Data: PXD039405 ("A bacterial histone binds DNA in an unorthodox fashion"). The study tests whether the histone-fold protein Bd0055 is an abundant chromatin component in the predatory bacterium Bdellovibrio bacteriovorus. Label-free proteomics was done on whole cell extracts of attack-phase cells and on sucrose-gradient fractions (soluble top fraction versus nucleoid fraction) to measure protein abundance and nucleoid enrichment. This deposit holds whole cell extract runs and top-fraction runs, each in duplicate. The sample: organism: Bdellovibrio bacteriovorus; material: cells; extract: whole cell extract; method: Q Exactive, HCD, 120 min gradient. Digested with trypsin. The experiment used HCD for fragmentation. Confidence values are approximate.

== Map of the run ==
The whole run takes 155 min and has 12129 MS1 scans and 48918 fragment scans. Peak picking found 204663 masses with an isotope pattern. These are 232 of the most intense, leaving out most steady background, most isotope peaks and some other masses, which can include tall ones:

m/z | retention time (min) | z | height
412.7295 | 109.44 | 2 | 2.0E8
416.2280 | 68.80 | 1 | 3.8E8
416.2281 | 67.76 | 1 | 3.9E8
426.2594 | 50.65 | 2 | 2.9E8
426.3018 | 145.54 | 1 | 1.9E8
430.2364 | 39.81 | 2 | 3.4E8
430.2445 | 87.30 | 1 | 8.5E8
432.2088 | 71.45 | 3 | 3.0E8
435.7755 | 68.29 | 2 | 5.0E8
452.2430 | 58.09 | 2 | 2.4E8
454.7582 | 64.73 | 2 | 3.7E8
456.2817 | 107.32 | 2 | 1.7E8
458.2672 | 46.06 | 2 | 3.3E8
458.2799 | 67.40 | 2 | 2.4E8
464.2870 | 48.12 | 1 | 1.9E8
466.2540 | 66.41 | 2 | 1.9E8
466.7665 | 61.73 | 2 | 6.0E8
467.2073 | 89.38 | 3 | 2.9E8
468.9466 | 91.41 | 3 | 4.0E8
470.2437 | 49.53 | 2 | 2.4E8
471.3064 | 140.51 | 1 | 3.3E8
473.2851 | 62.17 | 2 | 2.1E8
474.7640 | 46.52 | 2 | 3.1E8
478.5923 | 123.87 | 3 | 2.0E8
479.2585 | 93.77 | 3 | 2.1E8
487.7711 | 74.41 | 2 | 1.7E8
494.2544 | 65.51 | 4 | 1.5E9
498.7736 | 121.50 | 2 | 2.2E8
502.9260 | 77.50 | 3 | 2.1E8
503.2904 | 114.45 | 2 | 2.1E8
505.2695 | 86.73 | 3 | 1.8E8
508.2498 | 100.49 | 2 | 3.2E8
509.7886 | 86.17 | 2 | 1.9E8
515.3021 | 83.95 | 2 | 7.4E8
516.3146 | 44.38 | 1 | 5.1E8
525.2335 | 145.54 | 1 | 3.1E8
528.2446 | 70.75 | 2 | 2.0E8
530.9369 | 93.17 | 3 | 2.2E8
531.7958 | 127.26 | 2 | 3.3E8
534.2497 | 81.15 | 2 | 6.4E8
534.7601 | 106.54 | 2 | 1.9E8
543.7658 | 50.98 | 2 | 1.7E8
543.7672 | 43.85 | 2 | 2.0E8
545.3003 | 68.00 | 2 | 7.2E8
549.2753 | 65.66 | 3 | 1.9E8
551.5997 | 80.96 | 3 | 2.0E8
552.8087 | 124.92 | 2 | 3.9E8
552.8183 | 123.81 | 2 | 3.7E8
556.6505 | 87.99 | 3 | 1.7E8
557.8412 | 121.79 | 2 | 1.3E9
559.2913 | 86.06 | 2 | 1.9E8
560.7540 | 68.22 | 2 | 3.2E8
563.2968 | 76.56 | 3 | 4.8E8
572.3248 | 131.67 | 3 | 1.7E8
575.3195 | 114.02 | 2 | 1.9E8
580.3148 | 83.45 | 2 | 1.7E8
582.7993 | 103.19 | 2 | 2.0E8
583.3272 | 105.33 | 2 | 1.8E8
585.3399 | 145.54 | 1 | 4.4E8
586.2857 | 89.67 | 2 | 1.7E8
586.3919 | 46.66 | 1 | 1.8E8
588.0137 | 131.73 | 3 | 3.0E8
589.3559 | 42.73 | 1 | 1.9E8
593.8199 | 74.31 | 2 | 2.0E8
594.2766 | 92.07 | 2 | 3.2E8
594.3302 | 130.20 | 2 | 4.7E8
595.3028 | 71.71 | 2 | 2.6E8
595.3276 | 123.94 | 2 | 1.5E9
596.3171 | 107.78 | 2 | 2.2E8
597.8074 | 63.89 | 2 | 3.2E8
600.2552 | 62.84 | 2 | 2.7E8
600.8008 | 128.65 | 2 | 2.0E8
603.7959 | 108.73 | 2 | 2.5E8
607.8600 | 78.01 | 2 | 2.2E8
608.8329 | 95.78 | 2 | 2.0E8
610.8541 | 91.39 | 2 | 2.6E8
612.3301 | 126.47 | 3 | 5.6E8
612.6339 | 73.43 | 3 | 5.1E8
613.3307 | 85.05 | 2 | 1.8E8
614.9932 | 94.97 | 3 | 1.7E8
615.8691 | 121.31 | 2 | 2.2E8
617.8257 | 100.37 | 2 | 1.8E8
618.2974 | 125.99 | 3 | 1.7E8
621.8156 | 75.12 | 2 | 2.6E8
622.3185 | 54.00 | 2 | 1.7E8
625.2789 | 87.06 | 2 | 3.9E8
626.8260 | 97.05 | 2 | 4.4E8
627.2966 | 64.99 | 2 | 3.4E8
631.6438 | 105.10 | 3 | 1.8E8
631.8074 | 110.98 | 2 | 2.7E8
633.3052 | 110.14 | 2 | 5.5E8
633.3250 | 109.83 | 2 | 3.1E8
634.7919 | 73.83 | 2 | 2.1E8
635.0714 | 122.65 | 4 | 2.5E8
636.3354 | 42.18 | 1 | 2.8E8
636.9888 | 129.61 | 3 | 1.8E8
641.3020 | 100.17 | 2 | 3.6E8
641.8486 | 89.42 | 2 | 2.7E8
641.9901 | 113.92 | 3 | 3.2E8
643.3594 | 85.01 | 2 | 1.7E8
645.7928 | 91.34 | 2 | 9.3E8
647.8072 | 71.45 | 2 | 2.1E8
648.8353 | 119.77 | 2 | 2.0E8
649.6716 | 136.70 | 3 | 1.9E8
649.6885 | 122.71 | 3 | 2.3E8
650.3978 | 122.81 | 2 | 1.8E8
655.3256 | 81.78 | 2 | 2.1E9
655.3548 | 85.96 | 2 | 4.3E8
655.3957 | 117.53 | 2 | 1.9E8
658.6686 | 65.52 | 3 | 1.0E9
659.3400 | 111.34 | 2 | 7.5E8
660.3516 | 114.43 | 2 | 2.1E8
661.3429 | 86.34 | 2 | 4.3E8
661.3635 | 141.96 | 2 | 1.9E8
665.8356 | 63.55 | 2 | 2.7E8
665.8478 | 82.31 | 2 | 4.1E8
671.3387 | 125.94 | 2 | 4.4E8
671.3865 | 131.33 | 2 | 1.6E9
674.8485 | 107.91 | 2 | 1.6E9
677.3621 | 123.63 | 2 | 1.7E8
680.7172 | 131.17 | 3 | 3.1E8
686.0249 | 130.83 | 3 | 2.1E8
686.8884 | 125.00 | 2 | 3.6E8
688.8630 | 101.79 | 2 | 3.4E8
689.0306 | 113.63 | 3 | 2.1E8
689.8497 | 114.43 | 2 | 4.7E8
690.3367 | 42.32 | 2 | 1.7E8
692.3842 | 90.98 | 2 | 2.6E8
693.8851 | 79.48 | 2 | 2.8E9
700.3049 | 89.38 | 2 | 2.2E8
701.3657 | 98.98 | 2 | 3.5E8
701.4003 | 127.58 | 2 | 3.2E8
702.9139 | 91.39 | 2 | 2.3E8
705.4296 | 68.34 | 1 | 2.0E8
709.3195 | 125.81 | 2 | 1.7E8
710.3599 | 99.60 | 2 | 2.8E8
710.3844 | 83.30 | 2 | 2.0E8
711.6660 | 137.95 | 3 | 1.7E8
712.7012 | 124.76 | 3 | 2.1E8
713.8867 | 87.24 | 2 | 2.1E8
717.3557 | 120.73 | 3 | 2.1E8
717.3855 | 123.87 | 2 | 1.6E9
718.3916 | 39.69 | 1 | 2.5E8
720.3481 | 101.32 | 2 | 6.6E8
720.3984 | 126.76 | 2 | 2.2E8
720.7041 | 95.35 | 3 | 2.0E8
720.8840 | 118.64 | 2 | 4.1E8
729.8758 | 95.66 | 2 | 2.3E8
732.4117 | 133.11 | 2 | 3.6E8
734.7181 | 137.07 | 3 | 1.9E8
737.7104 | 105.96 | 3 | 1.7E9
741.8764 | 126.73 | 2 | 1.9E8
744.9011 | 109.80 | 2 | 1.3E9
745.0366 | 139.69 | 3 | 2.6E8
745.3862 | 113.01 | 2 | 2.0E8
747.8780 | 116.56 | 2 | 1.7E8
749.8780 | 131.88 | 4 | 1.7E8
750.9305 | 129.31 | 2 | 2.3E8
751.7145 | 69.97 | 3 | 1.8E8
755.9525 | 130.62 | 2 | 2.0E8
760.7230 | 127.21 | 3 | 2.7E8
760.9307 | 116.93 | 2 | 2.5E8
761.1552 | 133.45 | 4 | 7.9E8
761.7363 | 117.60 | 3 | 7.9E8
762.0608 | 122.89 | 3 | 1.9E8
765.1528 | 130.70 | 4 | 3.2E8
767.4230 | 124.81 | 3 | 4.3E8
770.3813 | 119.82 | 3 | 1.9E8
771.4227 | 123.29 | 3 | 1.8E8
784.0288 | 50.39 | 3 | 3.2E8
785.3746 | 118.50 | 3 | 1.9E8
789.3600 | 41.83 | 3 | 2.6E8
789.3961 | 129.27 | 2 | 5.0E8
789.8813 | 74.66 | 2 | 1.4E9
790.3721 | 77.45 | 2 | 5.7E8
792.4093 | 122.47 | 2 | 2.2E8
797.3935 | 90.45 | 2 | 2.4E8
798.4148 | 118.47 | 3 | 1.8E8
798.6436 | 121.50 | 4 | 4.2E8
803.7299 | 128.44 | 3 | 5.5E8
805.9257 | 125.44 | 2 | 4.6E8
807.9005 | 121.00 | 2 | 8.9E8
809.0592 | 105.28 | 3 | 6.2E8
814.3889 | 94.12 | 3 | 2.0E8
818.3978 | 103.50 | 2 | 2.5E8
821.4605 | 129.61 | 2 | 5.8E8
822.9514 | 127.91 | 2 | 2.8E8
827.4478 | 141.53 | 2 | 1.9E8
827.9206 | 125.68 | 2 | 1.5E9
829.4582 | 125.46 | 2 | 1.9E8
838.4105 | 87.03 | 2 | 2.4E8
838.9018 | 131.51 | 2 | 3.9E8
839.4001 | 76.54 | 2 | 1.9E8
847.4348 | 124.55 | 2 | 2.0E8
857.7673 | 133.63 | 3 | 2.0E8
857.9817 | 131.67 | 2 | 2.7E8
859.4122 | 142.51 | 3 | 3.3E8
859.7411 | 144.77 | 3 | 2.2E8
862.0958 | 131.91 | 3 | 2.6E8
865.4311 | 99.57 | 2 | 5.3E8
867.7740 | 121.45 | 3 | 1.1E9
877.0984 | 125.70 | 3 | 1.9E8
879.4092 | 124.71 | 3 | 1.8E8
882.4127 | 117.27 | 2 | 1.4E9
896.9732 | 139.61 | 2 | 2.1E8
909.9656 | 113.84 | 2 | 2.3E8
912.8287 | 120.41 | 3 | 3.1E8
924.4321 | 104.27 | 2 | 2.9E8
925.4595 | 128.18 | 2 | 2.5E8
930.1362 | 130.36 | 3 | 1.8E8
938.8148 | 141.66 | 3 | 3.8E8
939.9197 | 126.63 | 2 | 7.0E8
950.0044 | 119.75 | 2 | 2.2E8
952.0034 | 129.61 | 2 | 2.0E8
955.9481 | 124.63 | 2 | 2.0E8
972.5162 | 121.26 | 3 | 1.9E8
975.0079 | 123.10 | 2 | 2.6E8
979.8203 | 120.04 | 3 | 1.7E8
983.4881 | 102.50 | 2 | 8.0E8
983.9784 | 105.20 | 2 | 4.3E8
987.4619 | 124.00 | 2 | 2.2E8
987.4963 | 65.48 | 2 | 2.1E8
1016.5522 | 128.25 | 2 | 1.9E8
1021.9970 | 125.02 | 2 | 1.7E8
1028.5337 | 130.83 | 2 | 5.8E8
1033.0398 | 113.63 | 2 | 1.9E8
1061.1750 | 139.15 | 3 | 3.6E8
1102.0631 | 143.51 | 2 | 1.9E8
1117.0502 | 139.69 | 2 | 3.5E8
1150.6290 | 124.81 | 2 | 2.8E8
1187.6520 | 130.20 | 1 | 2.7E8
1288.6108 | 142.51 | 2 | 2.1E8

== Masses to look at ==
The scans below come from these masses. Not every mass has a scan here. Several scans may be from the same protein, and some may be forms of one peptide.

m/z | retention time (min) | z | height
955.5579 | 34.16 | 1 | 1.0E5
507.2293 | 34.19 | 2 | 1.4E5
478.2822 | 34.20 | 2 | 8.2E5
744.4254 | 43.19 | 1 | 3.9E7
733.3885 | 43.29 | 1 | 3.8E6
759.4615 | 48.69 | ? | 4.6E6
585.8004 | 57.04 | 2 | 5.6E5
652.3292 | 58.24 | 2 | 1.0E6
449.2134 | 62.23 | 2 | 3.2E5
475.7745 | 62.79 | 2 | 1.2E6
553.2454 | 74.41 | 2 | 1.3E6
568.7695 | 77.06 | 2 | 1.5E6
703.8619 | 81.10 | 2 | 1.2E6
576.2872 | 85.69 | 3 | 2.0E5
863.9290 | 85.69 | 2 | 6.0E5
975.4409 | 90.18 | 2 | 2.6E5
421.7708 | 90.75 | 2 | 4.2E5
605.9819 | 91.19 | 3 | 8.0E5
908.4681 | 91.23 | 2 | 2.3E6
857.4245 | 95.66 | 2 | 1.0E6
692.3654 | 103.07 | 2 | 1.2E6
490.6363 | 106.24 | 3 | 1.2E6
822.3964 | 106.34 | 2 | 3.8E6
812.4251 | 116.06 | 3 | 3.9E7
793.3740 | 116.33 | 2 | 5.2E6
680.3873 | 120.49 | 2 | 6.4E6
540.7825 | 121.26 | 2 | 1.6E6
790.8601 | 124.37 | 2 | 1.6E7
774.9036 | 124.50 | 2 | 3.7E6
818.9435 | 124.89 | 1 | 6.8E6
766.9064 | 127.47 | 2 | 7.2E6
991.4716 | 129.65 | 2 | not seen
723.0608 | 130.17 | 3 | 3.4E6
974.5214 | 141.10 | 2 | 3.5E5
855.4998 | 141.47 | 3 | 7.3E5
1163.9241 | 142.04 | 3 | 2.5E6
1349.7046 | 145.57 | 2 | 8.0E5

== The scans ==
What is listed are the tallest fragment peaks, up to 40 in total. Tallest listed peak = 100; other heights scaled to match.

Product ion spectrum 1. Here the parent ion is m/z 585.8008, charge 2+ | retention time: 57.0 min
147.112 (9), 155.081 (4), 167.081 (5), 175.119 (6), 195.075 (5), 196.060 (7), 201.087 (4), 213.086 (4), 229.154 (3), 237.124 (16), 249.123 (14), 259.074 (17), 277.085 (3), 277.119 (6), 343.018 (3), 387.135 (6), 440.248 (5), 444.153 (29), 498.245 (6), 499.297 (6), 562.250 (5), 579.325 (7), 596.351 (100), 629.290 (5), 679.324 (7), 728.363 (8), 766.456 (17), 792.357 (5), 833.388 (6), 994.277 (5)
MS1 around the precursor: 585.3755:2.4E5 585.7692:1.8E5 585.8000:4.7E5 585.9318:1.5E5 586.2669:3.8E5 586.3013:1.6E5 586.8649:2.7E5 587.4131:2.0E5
Match: EM(ox)QGLPPVQR 0.99
Source protein: protein-glutamate O-methyltransferase (cheR, Q6MHS2)
Peaks accounted for: 175.119 -> y1, 499.297 -> y4, 596.351 -> y5, 766.456 -> y7, 277.085 -> b2, 579.325 -> y5-NH3, 213.086 -> b2-CH4SO, 259.074 -> b2-H2O, 387.135 -> b3-H2O, 444.153 -> b4-H2O

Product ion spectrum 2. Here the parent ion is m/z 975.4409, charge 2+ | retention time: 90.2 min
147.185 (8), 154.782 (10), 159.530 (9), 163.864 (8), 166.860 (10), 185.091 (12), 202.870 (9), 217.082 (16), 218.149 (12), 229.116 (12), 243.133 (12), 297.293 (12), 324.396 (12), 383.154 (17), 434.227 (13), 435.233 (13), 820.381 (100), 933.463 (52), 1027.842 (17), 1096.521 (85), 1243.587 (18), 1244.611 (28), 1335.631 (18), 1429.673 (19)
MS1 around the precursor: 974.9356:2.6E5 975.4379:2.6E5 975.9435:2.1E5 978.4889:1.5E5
Match: SETTTDAFYLGNNTTDAK picked at isotope +1 0.90
Source protein: Outer membrane protein beta-barrel domain-containing protein (Bd2985, Q6MJ08)
Peaks accounted for: 218.149 -> y2, 434.227 -> y4, 820.381 -> y8, 933.463 -> y9, 1096.521 -> y10, 1243.587 -> y11, 1429.673 -> y13, 217.082 -> b2

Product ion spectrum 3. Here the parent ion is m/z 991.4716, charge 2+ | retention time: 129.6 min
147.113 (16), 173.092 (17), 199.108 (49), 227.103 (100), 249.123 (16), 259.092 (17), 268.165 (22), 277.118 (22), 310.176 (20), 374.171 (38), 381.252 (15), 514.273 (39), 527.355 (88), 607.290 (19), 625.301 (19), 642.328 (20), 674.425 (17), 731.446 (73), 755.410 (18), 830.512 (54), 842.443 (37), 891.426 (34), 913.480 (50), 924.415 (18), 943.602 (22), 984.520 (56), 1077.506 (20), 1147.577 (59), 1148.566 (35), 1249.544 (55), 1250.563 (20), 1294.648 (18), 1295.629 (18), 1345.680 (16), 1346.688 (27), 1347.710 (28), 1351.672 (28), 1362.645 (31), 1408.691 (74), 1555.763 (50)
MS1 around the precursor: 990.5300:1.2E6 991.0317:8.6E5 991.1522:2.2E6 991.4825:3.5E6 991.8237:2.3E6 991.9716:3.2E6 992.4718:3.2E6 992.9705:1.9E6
Match: AEPEFGGFYAASLQGFYK 0.99
Source protein: Thiamine pyrimidine synthase (nrtA, Q6MLI9)
Peaks accounted for: 147.113 -> y1, 310.176 -> y2, 514.273 -> y4, 642.328 -> y5, 755.410 -> y6, 842.443 -> y7, 913.480 -> y8, 984.520 -> y9, 1147.577 -> y10, 1294.648 -> y11, 1351.672 -> y12, 1408.691 -> y13, 1555.763 -> y14, 891.426 -> y16^2, 625.301 -> y5-NH3, 173.092 -> a2, 199.108 -> internal EP-CO, 227.103 -> internal EP, 249.123 -> internal EF-CO, 277.118 -> internal EF, 374.171 -> internal PEF

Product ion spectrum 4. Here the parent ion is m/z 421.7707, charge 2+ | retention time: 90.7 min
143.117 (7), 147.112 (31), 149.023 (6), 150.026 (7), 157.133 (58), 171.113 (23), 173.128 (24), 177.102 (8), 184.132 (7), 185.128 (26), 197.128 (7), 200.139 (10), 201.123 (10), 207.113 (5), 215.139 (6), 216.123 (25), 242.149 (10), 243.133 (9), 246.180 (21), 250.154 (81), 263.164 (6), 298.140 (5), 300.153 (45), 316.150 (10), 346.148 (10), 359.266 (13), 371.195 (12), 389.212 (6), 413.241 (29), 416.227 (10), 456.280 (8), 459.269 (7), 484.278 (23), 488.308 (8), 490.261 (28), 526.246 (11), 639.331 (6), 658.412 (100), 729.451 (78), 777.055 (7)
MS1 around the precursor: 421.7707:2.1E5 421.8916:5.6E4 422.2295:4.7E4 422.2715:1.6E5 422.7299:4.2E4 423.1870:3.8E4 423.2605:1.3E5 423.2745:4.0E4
Match: LAGLELVK 0.99
Source protein: Putative methyltransferase (Bd1701, Q6MMD4)
Peaks accounted for: 147.112 -> y1, 246.180 -> y2, 359.266 -> y3, 488.308 -> y4, 658.412 -> y6, 729.451 -> y7, 185.128 -> b2, 242.149 -> b3, 484.278 -> b5, 157.133 -> a2, 456.280 -> a5, 143.117 -> internal GL-CO, 171.113 -> internal GL, 215.139 -> internal LE-CO, 243.133 -> internal LE, 300.153 -> internal GLE, 371.195 -> internal AGLE, 413.241 -> internal GLEL

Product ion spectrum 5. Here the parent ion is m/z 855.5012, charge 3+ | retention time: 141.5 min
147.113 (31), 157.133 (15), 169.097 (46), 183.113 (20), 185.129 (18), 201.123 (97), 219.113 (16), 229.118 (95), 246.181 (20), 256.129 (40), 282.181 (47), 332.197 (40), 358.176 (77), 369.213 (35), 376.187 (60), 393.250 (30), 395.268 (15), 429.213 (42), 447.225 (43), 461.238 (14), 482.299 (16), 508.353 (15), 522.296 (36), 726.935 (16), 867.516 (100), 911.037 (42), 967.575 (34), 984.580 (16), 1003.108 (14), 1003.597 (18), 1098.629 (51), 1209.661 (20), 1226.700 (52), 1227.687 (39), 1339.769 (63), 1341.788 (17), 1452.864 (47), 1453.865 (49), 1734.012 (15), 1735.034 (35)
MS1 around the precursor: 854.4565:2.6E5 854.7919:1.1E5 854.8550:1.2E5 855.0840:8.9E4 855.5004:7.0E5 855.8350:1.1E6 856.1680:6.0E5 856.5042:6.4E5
Match: EVFALALSPAILLQNHLLVEFVK 0.99
Source protein: Putative methyltransferase (Bd1701, Q6MMD4)
Peaks accounted for: 147.113 -> y1, 246.181 -> y2, 393.250 -> y3, 522.296 -> y4, 984.580 -> y8, 1098.629 -> y9, 1226.700 -> y10, 1339.769 -> y11, 1452.864 -> y12, 726.935 -> y12^2, 1734.012 -> y15, 867.516 -> y15^2, 911.037 -> y16^2, 967.575 -> y17^2, 1003.108 -> y18^2, 229.118 -> b2, 376.187 -> b3, 447.225 -> b4, 1209.661 -> y10-NH3, 358.176 -> b3-H2O, 429.213 -> b4-H2O, 201.123 -> a2, 157.133 -> internal AL-CO, 169.097 -> internal PA, 185.129 -> internal AL, 219.113 -> internal FA, 256.129 -> internal SPA, 282.181 -> internal PAI, 332.197 -> internal FAL, 369.213 -> internal ALSP, 395.268 -> internal PAIL, 508.353 -> internal PAILL, 1453.865 -> y12 13C

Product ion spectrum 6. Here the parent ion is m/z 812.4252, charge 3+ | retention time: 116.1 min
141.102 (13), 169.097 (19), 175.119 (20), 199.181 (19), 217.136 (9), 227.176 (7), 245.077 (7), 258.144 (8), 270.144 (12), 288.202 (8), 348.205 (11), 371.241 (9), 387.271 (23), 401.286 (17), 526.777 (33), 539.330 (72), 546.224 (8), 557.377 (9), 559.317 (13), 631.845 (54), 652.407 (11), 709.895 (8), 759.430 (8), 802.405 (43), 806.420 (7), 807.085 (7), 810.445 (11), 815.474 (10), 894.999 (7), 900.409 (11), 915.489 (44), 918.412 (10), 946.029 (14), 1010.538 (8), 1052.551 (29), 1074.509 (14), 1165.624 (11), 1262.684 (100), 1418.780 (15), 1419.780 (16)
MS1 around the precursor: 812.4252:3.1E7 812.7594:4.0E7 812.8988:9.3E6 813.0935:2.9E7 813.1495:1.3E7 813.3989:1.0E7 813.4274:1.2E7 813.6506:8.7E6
Match: not identified

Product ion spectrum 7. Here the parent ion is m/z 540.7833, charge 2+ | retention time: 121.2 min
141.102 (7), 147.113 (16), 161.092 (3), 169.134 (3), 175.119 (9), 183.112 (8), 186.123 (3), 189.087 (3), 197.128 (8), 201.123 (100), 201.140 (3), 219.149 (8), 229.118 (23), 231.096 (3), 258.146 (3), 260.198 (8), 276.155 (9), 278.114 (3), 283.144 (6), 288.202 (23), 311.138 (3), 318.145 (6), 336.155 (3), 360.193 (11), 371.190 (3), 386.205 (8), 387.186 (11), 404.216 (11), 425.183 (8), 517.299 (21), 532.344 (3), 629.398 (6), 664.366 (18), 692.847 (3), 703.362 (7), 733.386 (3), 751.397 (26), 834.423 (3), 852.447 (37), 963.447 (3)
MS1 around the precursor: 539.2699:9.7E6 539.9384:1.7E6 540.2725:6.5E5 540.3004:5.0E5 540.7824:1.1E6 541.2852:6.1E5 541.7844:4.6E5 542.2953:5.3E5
Match: DLTSFLQEK 0.99
Source protein: Outer membrane lipoprotein Blc (blc, Q6MH35)
Peaks accounted for: 147.113 -> y1, 276.155 -> y2, 404.216 -> y3, 517.299 -> y4, 664.366 -> y5, 751.397 -> y6, 852.447 -> y7, 229.118 -> b2, 258.146 -> y2-H2O, 386.205 -> y3-H2O, 387.186 -> y3-NH3, 733.386 -> y6-H2O, 201.123 -> a2, 161.092 -> internal TS-CO, 189.087 -> internal TS, 318.145 -> internal TSF-H2O, 336.155 -> internal TSF, 371.190 -> internal LQE

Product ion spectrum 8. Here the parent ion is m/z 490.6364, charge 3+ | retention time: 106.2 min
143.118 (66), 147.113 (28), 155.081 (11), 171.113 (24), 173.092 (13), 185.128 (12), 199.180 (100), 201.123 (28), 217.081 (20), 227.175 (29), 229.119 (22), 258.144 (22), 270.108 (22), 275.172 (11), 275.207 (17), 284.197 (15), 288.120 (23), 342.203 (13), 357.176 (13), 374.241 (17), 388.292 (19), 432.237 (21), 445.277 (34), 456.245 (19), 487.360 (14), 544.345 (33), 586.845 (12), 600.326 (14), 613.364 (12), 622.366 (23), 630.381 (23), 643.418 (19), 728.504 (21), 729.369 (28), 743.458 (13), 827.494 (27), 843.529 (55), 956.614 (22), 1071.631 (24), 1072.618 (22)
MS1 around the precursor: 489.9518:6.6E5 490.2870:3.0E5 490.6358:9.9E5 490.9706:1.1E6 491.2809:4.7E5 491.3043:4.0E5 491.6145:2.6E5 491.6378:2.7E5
Match: LLATDIDLQVLKK 0.99
Source protein: protein-glutamate O-methyltransferase (cheR, Q6MHS2)
Peaks accounted for: 147.113 -> y1, 275.207 -> y2, 388.292 -> y3, 487.360 -> y4, 728.504 -> y6, 843.529 -> y7, 956.614 -> y8, 1071.631 -> y9, 586.845 -> y10^2, 622.366 -> y11^2, 227.175 -> b2, 613.364 -> y11-H2O^2, 199.180 -> a2, 270.108 -> internal ATD-H2O, 288.120 -> internal ATD, 342.203 -> internal IDL, 357.176 -> internal DLQ, 456.245 -> internal DLQV
Probably mixed in: GIILDEPSVVAVQK [z=3] - 171.113 -> b2, 275.172 -> y2, 284.197 -> b3, 374.241 -> y3, 445.277 -> y4, 544.345 -> y5, 827.494 -> y8

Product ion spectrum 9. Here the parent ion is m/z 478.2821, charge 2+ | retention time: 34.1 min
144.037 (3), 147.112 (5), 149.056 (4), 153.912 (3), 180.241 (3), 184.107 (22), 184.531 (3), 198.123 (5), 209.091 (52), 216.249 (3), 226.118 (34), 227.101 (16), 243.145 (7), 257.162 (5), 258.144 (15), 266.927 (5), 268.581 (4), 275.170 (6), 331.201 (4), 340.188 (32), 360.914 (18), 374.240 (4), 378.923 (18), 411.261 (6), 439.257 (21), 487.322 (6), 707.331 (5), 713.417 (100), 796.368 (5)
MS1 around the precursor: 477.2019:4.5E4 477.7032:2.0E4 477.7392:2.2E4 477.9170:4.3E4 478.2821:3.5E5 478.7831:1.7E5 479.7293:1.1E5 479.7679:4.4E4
Match: NKPELVQK 0.99
Source protein: Thiamine pyrimidine synthase (nrtA, Q6MLI9)
Peaks accounted for: 147.112 -> y1, 275.170 -> y2, 374.240 -> y3, 487.322 -> y4, 713.417 -> y6, 243.145 -> b2, 257.162 -> y2-H2O, 258.144 -> y2-NH3, 226.118 -> b2-NH3, 209.091 -> internal PE-H2O, 227.101 -> internal PE, 340.188 -> internal PEL, 439.257 -> internal PELV

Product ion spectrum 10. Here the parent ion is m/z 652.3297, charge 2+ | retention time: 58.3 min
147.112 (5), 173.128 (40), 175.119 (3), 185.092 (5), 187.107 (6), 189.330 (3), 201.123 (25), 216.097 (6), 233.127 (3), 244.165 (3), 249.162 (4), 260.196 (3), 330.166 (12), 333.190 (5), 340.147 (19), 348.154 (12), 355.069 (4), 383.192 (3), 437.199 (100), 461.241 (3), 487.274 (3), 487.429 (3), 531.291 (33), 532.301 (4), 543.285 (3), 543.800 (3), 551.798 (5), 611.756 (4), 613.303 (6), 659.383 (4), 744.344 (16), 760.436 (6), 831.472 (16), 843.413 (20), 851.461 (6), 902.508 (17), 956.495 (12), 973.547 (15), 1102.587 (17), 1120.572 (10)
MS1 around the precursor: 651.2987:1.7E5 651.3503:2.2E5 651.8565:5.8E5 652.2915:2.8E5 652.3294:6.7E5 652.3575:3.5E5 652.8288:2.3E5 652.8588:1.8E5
Match: SPYIVMTHAER 0.99
Source protein: Thiamine pyrimidine synthase (nrtA, Q6MLI9)
Peaks accounted for: 175.119 -> y1, 613.303 -> y5, 744.344 -> y6, 843.413 -> y7, 956.495 -> y8, 185.092 -> b2, 348.154 -> b3, 461.241 -> b4
Probably mixed in: SLEAAATKPTWK [z=2] - 147.112 -> y1, 201.123 -> b2, 330.166 -> b3, 333.190 -> y2, 531.291 -> y4, 659.383 -> y5, 760.436 -> y6, 831.472 -> y7, 902.508 -> y8, 973.547 -> y9, 1102.587 -> y10

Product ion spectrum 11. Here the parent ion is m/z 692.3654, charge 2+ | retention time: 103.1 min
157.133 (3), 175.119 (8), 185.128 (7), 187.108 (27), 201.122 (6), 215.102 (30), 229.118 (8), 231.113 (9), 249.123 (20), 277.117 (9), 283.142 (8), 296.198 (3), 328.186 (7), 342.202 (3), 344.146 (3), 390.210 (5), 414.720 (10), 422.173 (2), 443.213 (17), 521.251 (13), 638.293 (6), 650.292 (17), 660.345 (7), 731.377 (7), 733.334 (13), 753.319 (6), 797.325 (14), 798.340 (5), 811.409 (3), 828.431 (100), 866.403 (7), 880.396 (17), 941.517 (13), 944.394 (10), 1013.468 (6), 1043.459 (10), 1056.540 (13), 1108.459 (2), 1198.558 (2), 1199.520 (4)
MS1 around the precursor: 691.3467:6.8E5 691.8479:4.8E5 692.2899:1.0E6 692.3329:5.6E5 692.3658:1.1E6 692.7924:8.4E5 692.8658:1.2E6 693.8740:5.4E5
Match: DVLDLPAGNGVSAR 0.98
Source protein: Putative methyltransferase (Bd1701, Q6MMD4)
Peaks accounted for: 175.119 -> y1, 660.345 -> y7, 731.377 -> y8, 828.431 -> y9, 414.720 -> y9^2, 941.517 -> y10, 1056.540 -> y11, 215.102 -> b2, 328.186 -> b3, 443.213 -> b4, 811.409 -> y9-NH3, 187.108 -> a2, 201.122 -> internal LD-CO, 229.118 -> internal LD, 342.202 -> internal LDL

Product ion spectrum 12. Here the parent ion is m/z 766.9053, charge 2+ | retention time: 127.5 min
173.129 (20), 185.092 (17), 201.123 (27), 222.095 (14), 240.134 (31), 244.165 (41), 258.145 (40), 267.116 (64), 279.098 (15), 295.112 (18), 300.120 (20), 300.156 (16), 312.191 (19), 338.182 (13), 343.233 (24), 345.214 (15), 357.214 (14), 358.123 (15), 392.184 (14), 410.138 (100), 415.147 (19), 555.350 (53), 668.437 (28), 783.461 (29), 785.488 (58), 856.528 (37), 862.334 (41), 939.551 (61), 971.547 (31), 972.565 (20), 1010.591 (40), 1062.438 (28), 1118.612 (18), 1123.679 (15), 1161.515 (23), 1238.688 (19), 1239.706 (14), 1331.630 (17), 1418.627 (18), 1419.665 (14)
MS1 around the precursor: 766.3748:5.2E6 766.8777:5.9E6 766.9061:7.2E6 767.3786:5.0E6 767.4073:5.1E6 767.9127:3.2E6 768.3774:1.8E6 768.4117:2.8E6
Match: MYDLAGVDLPLTPK 0.99
Source protein: protein-glutamate O-methyltransferase (cheR, Q6MHS2)
Peaks accounted for: 244.165 -> y2, 345.214 -> y3, 555.350 -> y5, 668.437 -> y6, 783.461 -> y7, 939.551 -> y9, 1010.591 -> y10, 1123.679 -> y11, 1238.688 -> y12, 295.112 -> b2, 410.138 -> b3, 267.116 -> a2, 279.098 -> internal YD, 300.156 -> internal DLA, 312.191 -> internal PLT, 392.184 -> internal YDL

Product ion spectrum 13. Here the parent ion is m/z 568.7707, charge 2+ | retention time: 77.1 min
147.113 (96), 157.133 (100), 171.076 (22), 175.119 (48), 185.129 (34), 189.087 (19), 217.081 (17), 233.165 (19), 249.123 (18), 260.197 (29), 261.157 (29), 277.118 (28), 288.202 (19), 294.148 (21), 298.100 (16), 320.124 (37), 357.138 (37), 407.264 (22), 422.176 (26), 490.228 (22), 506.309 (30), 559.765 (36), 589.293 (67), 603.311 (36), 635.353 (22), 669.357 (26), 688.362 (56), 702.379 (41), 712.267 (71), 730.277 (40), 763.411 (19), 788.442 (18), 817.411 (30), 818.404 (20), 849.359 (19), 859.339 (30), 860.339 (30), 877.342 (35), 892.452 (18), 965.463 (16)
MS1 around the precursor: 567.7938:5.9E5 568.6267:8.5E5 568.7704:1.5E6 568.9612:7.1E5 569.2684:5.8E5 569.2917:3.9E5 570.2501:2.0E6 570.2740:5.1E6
Match: ESNHFDFLK 0.99
Source protein: protein-glutamate O-methyltransferase (cheR, Q6MHS2)
Peaks accounted for: 147.113 -> y1, 260.197 -> y2, 407.264 -> y3, 669.357 -> y5, 217.081 -> b2, 730.277 -> b6, 877.342 -> b7, 712.267 -> b6-H2O, 859.339 -> b7-H2O, 189.087 -> a2, 559.765 -> prec-H2O^2, 860.339 -> b7-H2O 13C

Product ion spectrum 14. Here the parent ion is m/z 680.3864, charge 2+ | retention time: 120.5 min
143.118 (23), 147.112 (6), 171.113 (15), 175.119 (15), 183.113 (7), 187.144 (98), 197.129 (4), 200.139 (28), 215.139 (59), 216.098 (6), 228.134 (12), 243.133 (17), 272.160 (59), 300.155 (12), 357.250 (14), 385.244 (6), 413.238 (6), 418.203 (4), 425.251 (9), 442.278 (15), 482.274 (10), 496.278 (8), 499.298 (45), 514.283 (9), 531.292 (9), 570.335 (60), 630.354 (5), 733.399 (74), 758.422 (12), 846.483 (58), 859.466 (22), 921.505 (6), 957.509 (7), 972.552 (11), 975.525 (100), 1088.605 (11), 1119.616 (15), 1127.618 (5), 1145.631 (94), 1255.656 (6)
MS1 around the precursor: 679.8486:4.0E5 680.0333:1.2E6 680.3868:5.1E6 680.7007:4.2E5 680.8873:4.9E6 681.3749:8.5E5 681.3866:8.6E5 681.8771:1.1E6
Match: TLGIELYAGPGLR 0.99
Source protein: Outer membrane protein beta-barrel domain-containing protein (Bd3043, Q6MIV4)
Peaks accounted for: 175.119 -> y1, 442.278 -> y4, 499.298 -> y5, 570.335 -> y6, 733.399 -> y7, 846.483 -> y8, 975.525 -> y9, 1088.605 -> y10, 1145.631 -> y11, 215.139 -> b2, 272.160 -> b3, 385.244 -> b4, 514.283 -> b5, 425.251 -> y4-NH3, 482.274 -> y5-NH3, 957.509 -> y9-H2O, 1127.618 -> y11-H2O, 197.129 -> b2-H2O, 496.278 -> b5-H2O, 187.144 -> a2, 357.250 -> a4, 143.118 -> internal LG-CO, 171.113 -> internal LG, 243.133 -> internal IE, 300.155 -> internal GIE, 413.238 -> internal LGIE

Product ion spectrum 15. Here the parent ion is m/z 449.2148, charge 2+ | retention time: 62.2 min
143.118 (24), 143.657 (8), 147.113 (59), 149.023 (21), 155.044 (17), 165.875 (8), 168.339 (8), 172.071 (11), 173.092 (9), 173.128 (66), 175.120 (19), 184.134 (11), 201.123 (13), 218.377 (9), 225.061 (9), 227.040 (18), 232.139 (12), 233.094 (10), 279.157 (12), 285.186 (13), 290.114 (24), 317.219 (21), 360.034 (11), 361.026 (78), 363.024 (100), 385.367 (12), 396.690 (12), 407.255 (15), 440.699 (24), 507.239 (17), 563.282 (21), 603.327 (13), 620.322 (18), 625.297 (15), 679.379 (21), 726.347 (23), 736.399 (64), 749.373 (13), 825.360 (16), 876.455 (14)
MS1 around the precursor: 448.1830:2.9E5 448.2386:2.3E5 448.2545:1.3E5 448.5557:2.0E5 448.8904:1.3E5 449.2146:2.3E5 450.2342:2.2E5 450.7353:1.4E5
Match: not identified

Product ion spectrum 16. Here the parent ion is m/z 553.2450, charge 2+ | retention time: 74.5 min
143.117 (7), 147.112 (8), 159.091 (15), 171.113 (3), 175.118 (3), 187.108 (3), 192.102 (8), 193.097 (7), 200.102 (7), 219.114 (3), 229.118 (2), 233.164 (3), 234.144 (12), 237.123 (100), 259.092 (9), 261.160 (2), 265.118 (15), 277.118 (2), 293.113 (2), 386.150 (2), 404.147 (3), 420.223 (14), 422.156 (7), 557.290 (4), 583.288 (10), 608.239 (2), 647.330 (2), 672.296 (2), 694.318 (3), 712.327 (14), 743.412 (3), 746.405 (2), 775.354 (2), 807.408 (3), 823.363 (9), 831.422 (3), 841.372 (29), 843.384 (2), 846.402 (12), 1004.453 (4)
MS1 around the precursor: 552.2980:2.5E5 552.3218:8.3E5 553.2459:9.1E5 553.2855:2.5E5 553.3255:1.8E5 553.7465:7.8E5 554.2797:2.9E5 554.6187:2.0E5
Match: TYEEYWSK 0.99
Source protein: protein-glutamate O-methyltransferase (cheR, Q6MHS2)
Peaks accounted for: 147.112 -> y1, 234.144 -> y2, 420.223 -> y3, 583.288 -> y4, 712.327 -> y5, 841.372 -> y6, 265.118 -> b2, 694.318 -> y5-H2O, 823.363 -> y6-H2O, 237.123 -> a2, 259.092 -> internal EE, 293.113 -> internal YE, 404.147 -> internal YEE-H2O, 422.156 -> internal YEE, 159.091 -> imm W

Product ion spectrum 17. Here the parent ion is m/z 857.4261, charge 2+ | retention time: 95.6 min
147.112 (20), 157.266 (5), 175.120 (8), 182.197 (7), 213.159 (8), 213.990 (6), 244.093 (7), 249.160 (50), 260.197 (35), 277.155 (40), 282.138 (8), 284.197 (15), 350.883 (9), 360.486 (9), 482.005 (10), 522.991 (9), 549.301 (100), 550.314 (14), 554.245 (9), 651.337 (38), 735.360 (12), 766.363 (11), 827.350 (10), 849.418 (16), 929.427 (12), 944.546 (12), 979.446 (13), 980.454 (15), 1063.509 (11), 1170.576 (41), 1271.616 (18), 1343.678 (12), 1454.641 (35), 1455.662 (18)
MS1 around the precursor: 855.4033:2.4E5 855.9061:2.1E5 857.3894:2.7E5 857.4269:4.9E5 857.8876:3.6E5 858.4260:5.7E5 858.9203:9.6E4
Match: KNEATGALYDFEDIK 0.90
Source protein: protein-glutamate O-methyltransferase (cheR, Q6MHS2)
Peaks accounted for: 147.112 -> y1, 260.197 -> y2, 651.337 -> y5, 766.363 -> y6, 929.427 -> y7, 1170.576 -> y10, 1271.616 -> y11, 1063.509 -> b10, 1454.641 -> b13

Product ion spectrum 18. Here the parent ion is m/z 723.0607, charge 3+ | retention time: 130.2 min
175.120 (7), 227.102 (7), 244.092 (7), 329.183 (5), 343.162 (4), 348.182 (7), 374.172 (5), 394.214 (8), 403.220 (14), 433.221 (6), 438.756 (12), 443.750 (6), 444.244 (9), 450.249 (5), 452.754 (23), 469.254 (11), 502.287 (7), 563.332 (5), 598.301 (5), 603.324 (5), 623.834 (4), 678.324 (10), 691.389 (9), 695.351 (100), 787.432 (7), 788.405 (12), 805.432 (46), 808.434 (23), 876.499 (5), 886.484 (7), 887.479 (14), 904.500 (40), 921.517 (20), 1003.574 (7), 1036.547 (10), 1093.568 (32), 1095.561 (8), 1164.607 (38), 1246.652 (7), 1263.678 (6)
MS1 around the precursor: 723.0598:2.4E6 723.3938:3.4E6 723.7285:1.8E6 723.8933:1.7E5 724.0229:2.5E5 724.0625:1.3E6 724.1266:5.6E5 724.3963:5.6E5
Match: QLHALGANVVAGDLIPEFFR 0.99
Source protein: Putative methyltransferase (Bd1701, Q6MMD4)
Peaks accounted for: 175.120 -> y1, 469.254 -> y3, 598.301 -> y4, 695.351 -> y5, 348.182 -> y5^2, 808.434 -> y6, 921.517 -> y7, 1036.547 -> y8, 1093.568 -> y9, 1164.607 -> y10, 1263.678 -> y11, 450.249 -> b4, 563.332 -> b5, 691.389 -> b7, 805.432 -> b8, 403.220 -> b8^2, 904.500 -> b9, 452.754 -> b9^2, 1003.574 -> b10, 502.287 -> b10^2, 1246.652 -> b13, 623.834 -> b13^2, 678.324 -> y5-NH3, 433.221 -> b4-NH3, 603.324 -> b6-NH3, 787.432 -> b8-H2O, 788.405 -> b8-NH3, 394.214 -> b8-H2O^2, 886.484 -> b9-H2O, 887.479 -> b9-NH3, 443.750 -> b9-H2O^2, 444.244 -> b9-NH3^2, 227.102 -> internal PE, 244.092 -> internal AGD, 343.162 -> internal VAGD, 374.172 -> internal PEF

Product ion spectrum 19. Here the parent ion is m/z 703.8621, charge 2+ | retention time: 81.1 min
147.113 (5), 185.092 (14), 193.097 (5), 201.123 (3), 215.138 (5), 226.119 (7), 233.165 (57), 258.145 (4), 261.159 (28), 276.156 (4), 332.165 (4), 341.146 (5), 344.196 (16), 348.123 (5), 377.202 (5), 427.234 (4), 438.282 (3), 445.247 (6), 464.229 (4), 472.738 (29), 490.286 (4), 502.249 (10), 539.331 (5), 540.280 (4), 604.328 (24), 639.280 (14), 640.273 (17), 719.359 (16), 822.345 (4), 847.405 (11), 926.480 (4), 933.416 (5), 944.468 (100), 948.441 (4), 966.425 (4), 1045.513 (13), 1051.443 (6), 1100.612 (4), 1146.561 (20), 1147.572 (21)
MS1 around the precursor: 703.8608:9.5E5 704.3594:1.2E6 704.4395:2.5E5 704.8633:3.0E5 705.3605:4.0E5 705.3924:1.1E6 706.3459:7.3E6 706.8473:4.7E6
Match: FLTTPQDGGLTEK 0.99
Source protein: Outer membrane lipoprotein Blc (blc, Q6MH35)
Peaks accounted for: 147.113 -> y1, 276.156 -> y2, 377.202 -> y3, 490.286 -> y4, 604.328 -> y6, 719.359 -> y7, 944.468 -> y9, 472.738 -> y9^2, 1045.513 -> y10, 1146.561 -> y11, 261.159 -> b2, 258.145 -> y2-H2O, 344.196 -> b3-H2O, 445.247 -> b4-H2O, 233.165 -> a2, 215.138 -> internal LT, 226.119 -> internal PQ, 341.146 -> internal PQD, 1147.572 -> y11 13C

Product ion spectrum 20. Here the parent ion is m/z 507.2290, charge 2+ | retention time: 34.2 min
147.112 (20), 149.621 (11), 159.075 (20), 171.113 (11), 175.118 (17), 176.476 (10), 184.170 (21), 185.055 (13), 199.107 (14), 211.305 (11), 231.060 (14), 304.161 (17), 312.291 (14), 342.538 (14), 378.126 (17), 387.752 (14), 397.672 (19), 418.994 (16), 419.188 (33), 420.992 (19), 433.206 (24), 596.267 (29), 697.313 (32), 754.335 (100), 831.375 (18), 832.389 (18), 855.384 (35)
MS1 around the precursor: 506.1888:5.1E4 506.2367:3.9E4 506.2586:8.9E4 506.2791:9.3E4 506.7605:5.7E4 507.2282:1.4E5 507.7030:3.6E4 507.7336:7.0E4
Match: ASTGTYEER 0.99
Source protein: protein-glutamate O-methyltransferase (cheR, Q6MHS2)
Peaks accounted for: 175.118 -> y1, 304.161 -> y2, 433.206 -> y3, 596.267 -> y4, 697.313 -> y5, 754.335 -> y6, 855.384 -> y7, 159.075 -> b2, 419.188 -> y7-H2O^2

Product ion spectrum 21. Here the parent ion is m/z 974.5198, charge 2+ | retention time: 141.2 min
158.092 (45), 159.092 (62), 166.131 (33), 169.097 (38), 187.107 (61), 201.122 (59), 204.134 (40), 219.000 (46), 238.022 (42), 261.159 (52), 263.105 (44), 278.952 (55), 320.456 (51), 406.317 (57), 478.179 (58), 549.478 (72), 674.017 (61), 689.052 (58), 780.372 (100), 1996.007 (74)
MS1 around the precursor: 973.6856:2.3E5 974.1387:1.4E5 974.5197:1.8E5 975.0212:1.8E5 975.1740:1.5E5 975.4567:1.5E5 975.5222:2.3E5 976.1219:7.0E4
Match: none found

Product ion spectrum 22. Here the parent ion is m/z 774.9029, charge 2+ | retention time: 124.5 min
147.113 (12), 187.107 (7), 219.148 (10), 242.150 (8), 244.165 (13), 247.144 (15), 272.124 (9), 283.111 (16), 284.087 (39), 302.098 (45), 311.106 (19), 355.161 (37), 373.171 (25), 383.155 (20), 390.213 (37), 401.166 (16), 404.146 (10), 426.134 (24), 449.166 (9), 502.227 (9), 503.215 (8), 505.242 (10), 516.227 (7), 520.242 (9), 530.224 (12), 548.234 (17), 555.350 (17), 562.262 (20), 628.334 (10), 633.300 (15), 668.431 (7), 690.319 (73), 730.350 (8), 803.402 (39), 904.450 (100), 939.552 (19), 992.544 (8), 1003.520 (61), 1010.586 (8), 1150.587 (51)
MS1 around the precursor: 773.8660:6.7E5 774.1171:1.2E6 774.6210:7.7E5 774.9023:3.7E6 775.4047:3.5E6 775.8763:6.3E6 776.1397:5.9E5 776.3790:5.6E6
Compared with scan 12, this peptide measures about 16.00 Da heavier. Shared peaks include that scan's y2, y5, y6, y9 and y10. Shifted by that mass: that scan's b2 to 311.106, b3 to 426.134.
Match: M(ox)YDLAGVDLPLTPK 0.99
Source protein: protein-glutamate O-methyltransferase (cheR, Q6MHS2)
Peaks accounted for: 147.113 -> y1, 244.165 -> y2, 555.350 -> y5, 668.431 -> y6, 939.552 -> y9, 1010.586 -> y10, 311.106 -> b2, 426.134 -> b3, 283.111 -> a2
Probably mixed in: EGDVFVTLGAGDGWK [z=2] - 302.098 -> b3, 390.213 -> y3, 401.166 -> b4, 505.242 -> y4, 548.234 -> b5, 562.262 -> y5, 633.300 -> y6, 690.319 -> y7, 803.402 -> y8, 904.450 -> y9, 1003.520 -> y10, 1150.587 -> y11

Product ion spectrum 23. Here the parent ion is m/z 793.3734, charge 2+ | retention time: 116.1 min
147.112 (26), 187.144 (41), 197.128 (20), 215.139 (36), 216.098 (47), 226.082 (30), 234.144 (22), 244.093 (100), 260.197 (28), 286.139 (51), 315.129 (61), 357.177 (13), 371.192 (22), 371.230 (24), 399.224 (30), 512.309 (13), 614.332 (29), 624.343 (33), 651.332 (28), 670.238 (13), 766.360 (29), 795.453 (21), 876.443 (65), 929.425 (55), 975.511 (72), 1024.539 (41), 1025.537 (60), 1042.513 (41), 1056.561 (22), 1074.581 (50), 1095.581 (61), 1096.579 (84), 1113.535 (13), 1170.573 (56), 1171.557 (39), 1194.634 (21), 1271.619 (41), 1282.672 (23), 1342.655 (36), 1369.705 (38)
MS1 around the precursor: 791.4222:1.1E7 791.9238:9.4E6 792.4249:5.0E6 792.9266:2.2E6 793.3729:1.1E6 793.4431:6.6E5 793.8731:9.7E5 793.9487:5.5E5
Relative to scan 17, this peptide measures about 128.11 Da lighter. Shared peaks include that scan's y1, y2, y5, y6, y7, y10 and y11.
Match: NEATGALYDFEDIK 0.99
Source protein: protein-glutamate O-methyltransferase (cheR, Q6MHS2)
Peaks accounted for: 147.112 -> y1, 260.197 -> y2, 651.332 -> y5, 766.360 -> y6, 929.425 -> y7, 1042.513 -> y8, 1113.535 -> y9, 1170.573 -> y10, 1271.619 -> y11, 1342.655 -> y12, 244.093 -> b2, 315.129 -> b3, 226.082 -> b2-H2O, 216.098 -> a2
Probably mixed in: LGDLLVVGVNSDASVK [z=2] - 286.139 -> b3, 399.224 -> b4, 512.309 -> b5, 876.443 -> y9, 975.511 -> y10, 1074.581 -> y11

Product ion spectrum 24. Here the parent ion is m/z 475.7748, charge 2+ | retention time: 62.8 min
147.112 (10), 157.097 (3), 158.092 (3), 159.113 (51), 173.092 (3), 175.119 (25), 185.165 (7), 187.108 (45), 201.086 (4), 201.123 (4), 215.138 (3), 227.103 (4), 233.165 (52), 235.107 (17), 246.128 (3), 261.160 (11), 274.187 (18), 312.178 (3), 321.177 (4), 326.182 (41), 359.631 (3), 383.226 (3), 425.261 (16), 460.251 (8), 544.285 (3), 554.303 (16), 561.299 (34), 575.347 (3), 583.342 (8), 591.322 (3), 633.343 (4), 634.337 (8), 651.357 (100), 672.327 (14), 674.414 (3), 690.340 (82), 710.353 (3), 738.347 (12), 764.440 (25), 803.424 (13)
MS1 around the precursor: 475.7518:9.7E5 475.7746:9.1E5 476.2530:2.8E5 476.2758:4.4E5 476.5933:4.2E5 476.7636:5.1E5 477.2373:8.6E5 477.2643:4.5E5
Match: SVLPELHR 0.99
Source protein: protein-glutamate O-methyltransferase (cheR, Q6MHS2)
Peaks accounted for: 175.119 -> y1, 312.178 -> y2, 425.261 -> y3, 554.303 -> y4, 651.357 -> y5, 326.182 -> y5^2, 764.440 -> y6, 187.108 -> b2, 158.092 -> y1-NH3, 633.343 -> y5-H2O, 634.337 -> y5-NH3, 159.113 -> a2, 227.103 -> internal PE

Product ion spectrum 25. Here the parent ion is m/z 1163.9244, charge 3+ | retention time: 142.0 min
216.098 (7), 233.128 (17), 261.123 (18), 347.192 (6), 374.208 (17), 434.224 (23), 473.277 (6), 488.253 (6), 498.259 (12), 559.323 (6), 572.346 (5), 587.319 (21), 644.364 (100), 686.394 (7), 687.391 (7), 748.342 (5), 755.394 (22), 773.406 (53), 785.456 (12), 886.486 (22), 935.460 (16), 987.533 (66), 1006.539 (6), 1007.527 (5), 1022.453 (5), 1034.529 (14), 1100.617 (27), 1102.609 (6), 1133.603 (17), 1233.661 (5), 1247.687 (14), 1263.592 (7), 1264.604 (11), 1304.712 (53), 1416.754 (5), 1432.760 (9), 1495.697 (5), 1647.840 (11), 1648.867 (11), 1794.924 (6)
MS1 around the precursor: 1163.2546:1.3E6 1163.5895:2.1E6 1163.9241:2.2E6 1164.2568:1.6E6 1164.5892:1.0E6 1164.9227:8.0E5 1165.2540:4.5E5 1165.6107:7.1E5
Match: VVPYLGGVSNFVNDMTFSQQGFITIEPLSAEK picked at isotope +2 0.98
Source protein: Thiamine pyrimidine synthase (nrtA, Q6MLI9)
Peaks accounted for: 347.192 -> y3, 434.224 -> y4, 644.364 -> y6, 773.406 -> y7, 886.486 -> y8, 987.533 -> y9, 1100.617 -> y10, 1247.687 -> y11, 1304.712 -> y12, 1432.760 -> y13, 1647.840 -> y15, 1794.924 -> y16, 572.346 -> b5, 686.394 -> b7, 785.456 -> b8, 1133.603 -> b11, 755.394 -> y7-H2O, 216.098 -> internal SQ, 233.128 -> internal PY-CO, 261.123 -> internal PY, 374.208 -> internal PYL, 473.277 -> internal VPYL, 488.253 -> internal PYLGG, 498.259 -> internal PLSAE, 587.319 -> internal PYLGGV, 687.391 -> b7 13C

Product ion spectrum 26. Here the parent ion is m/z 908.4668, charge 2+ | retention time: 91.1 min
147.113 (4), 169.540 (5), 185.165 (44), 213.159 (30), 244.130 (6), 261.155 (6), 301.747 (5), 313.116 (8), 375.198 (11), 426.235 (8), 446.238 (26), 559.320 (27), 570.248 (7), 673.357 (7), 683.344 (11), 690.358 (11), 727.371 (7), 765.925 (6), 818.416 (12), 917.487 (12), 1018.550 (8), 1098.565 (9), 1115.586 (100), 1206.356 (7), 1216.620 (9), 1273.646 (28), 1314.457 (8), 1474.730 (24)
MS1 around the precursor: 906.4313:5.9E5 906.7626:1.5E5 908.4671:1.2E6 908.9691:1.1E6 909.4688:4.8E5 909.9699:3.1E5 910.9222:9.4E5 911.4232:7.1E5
Match: VLEGGSGTPTVQMLANNK 0.99
Source protein: Thiamine pyrimidine synthase (nrtA, Q6MLI9)
Peaks accounted for: 147.113 -> y1, 261.155 -> y2, 375.198 -> y3, 446.238 -> y4, 559.320 -> y5, 690.358 -> y6, 818.416 -> y7, 917.487 -> y8, 1115.586 -> y10, 1216.620 -> y11, 1273.646 -> y12, 1474.730 -> y15, 213.159 -> b2, 244.130 -> y2-NH3, 1098.565 -> y10-NH3, 683.344 -> b8-H2O, 185.165 -> a2, 426.235 -> internal PTVQ

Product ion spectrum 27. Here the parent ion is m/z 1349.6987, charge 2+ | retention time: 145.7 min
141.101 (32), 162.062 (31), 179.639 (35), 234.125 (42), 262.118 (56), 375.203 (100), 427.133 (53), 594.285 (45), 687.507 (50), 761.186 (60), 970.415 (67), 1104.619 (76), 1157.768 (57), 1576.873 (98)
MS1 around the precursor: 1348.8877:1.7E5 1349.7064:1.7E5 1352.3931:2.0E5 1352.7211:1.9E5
Match: NFLIADEGFN(deam)PYLVVLATTEETLK 0.55; else NFLIADEGFNPYLVVLATTEETLK picked at isotope +1 0.05
A deamidated peptide is hard to tell from a heavier isotope of the unmodified one.
Source protein: Thiamine pyrimidine synthase (nrtA, Q6MLI9), if the peptide is right
Peaks accounted for, assuming the first: 1104.619 -> y10, 1576.873 -> y14, 262.118 -> b2, 375.203 -> b3, 234.125 -> a2

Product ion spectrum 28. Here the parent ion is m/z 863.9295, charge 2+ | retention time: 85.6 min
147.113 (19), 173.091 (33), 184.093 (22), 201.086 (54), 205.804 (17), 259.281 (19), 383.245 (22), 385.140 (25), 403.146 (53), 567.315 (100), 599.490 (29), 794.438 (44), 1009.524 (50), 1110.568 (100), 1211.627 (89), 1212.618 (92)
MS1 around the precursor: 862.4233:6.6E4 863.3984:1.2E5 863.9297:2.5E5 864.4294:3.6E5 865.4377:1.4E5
Match: AESDITTSQAGVSLGYK 0.99
Source protein: Outer membrane protein beta-barrel domain-containing protein (Bd2985, Q6MJ08)
Peaks accounted for: 147.113 -> y1, 567.315 -> y5, 794.438 -> y8, 1009.524 -> y10, 1110.568 -> y11, 1211.627 -> y12, 201.086 -> b2, 403.146 -> b4, 385.140 -> b4-H2O, 173.091 -> a2

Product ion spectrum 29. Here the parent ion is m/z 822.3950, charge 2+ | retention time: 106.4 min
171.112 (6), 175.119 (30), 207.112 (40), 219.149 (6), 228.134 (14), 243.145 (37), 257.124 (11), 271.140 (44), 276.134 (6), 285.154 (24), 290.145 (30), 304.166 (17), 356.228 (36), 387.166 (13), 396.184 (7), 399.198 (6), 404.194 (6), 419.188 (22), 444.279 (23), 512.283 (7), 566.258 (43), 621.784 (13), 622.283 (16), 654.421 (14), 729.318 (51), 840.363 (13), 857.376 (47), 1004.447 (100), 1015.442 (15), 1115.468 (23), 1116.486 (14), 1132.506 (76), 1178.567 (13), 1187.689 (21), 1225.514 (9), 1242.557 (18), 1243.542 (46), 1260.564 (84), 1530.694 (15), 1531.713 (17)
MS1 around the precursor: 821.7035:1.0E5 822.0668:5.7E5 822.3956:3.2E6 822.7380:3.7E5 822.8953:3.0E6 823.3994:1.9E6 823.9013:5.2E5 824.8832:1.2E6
Match: IGGGVQQFQYFEDR 0.99
Source protein: Outer membrane protein beta-barrel domain-containing protein (Bd3043, Q6MIV4)
Peaks accounted for: 175.119 -> y1, 290.145 -> y2, 419.188 -> y3, 566.258 -> y4, 729.318 -> y5, 857.376 -> y6, 1004.447 -> y7, 1132.506 -> y8, 1260.564 -> y9, 1530.694 -> y13, 171.112 -> b2, 228.134 -> b3, 285.154 -> b4, 512.283 -> b6, 1242.557 -> y9-H2O, 1243.542 -> y9-NH3, 621.784 -> y9-H2O^2, 257.124 -> internal QQ, 271.140 -> internal GGGV, 276.134 -> internal QF, 404.194 -> internal QQF, 622.283 -> y9-H2O^2 13C

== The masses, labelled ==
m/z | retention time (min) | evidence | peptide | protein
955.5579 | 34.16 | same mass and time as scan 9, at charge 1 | NKPELVQK | nrtA
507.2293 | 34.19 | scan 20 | ASTGTYEER | cheR
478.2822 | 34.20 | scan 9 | NKPELVQK | nrtA
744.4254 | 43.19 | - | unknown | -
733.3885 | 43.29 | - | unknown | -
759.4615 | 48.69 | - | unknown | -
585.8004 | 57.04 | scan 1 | EM(ox)QGLPPVQR | cheR
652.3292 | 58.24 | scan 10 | SPYIVMTHAER | nrtA
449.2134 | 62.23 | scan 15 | unknown | -
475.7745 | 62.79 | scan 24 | SVLPELHR | cheR
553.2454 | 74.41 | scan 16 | TYEEYWSK | cheR
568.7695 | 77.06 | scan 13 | ESNHFDFLK | cheR
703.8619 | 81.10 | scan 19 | FLTTPQDGGLTEK | blc
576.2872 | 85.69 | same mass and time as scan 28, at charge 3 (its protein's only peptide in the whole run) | AESDITTSQAGVSLGYK | Outer membrane protein beta-barrel domain-containing protein (Q6MJ08) (rests on one peptide)
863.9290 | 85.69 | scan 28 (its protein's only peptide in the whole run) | AESDITTSQAGVSLGYK | Outer membrane protein beta-barrel domain-containing protein (Q6MJ08) (rests on one peptide)
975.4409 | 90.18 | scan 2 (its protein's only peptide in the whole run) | SETTTDAFYLGNNTTDAK picked at isotope +1 | Outer membrane protein beta-barrel domain-containing protein (Q6MJ08) (rests on one peptide)
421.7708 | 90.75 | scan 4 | LAGLELVK | Putative methyltransferase (Q6MMD4)
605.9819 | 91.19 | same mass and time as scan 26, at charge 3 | VLEGGSGTPTVQMLANNK | nrtA
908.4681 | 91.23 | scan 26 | VLEGGSGTPTVQMLANNK | nrtA
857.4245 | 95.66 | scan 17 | KNEATGALYDFEDIK | cheR
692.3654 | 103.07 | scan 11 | DVLDLPAGNGVSAR | Putative methyltransferase (Q6MMD4)
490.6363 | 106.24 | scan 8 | LLATDIDLQVLKK | cheR
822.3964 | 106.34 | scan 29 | IGGGVQQFQYFEDR | Outer membrane protein beta-barrel domain-containing protein (Q6MIV4)
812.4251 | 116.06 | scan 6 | unknown | -
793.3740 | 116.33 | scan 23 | NEATGALYDFEDIK | cheR
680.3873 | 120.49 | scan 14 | TLGIELYAGPGLR | Outer membrane protein beta-barrel domain-containing protein (Q6MIV4)
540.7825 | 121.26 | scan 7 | DLTSFLQEK | blc
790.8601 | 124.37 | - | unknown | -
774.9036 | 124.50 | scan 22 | M(ox)YDLAGVDLPLTPK | cheR
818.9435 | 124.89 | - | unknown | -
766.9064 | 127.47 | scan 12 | MYDLAGVDLPLTPK | cheR
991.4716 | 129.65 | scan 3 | AEPEFGGFYAASLQGFYK | nrtA
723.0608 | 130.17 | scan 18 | QLHALGANVVAGDLIPEFFR | Putative methyltransferase (Q6MMD4)
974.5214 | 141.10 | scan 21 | unknown | -
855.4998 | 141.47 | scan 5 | EVFALALSPAILLQNHLLVEFVK | Putative methyltransferase (Q6MMD4)
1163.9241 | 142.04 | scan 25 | VVPYLGGVSNFVNDMTFSQQGFITIEPLSAEK picked at isotope +2 | nrtA
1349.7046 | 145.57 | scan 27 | NFLIADEGFN(deam)PYLVVLATTEETLK (uncertain) | nrtA, if the peptide is right

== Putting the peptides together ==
- Scans 1, 8, 12, 13, 16, 17, 20, 22, 23 and 24: 9 peptides of protein-glutamate O-methyltransferase (cheR, Q6MHS2). These scans cover residues 6-20, 33-46, 66-73, 99-115 and 155-186 of its 289 residues.
- Scans 2 and 28: 2 peptides of Outer membrane protein beta-barrel domain-containing protein (Bd2985, Q6MJ08). These scans cover residues 134-168 of its 251 residues.
- Scans 3, 9, 10, 25 and 26: 5 peptides of Thiamine pyrimidine synthase (nrtA, Q6MLI9). These scans cover residues 32-49, 57-74, 107-117, 155-186 and 217-224 of its 310 residues. Scan 27 may belong here too.
- Scans 4, 5, 11 and 18: 4 peptides of Putative methyltransferase (Bd1701, Q6MMD4). These scans cover residues 28-61, 180-187 and 233-255 of its 275 residues.
- Scans 7 and 19: 2 peptides of Outer membrane lipoprotein Blc (blc, Q6MH35). These scans cover residues 156-164 and 171-183 of its 189 residues.
- Scans 14 and 29: 2 peptides of Outer membrane protein beta-barrel domain-containing protein (Bd3043, Q6MIV4). These scans cover residues 90-102 and 126-139 of its 164 residues.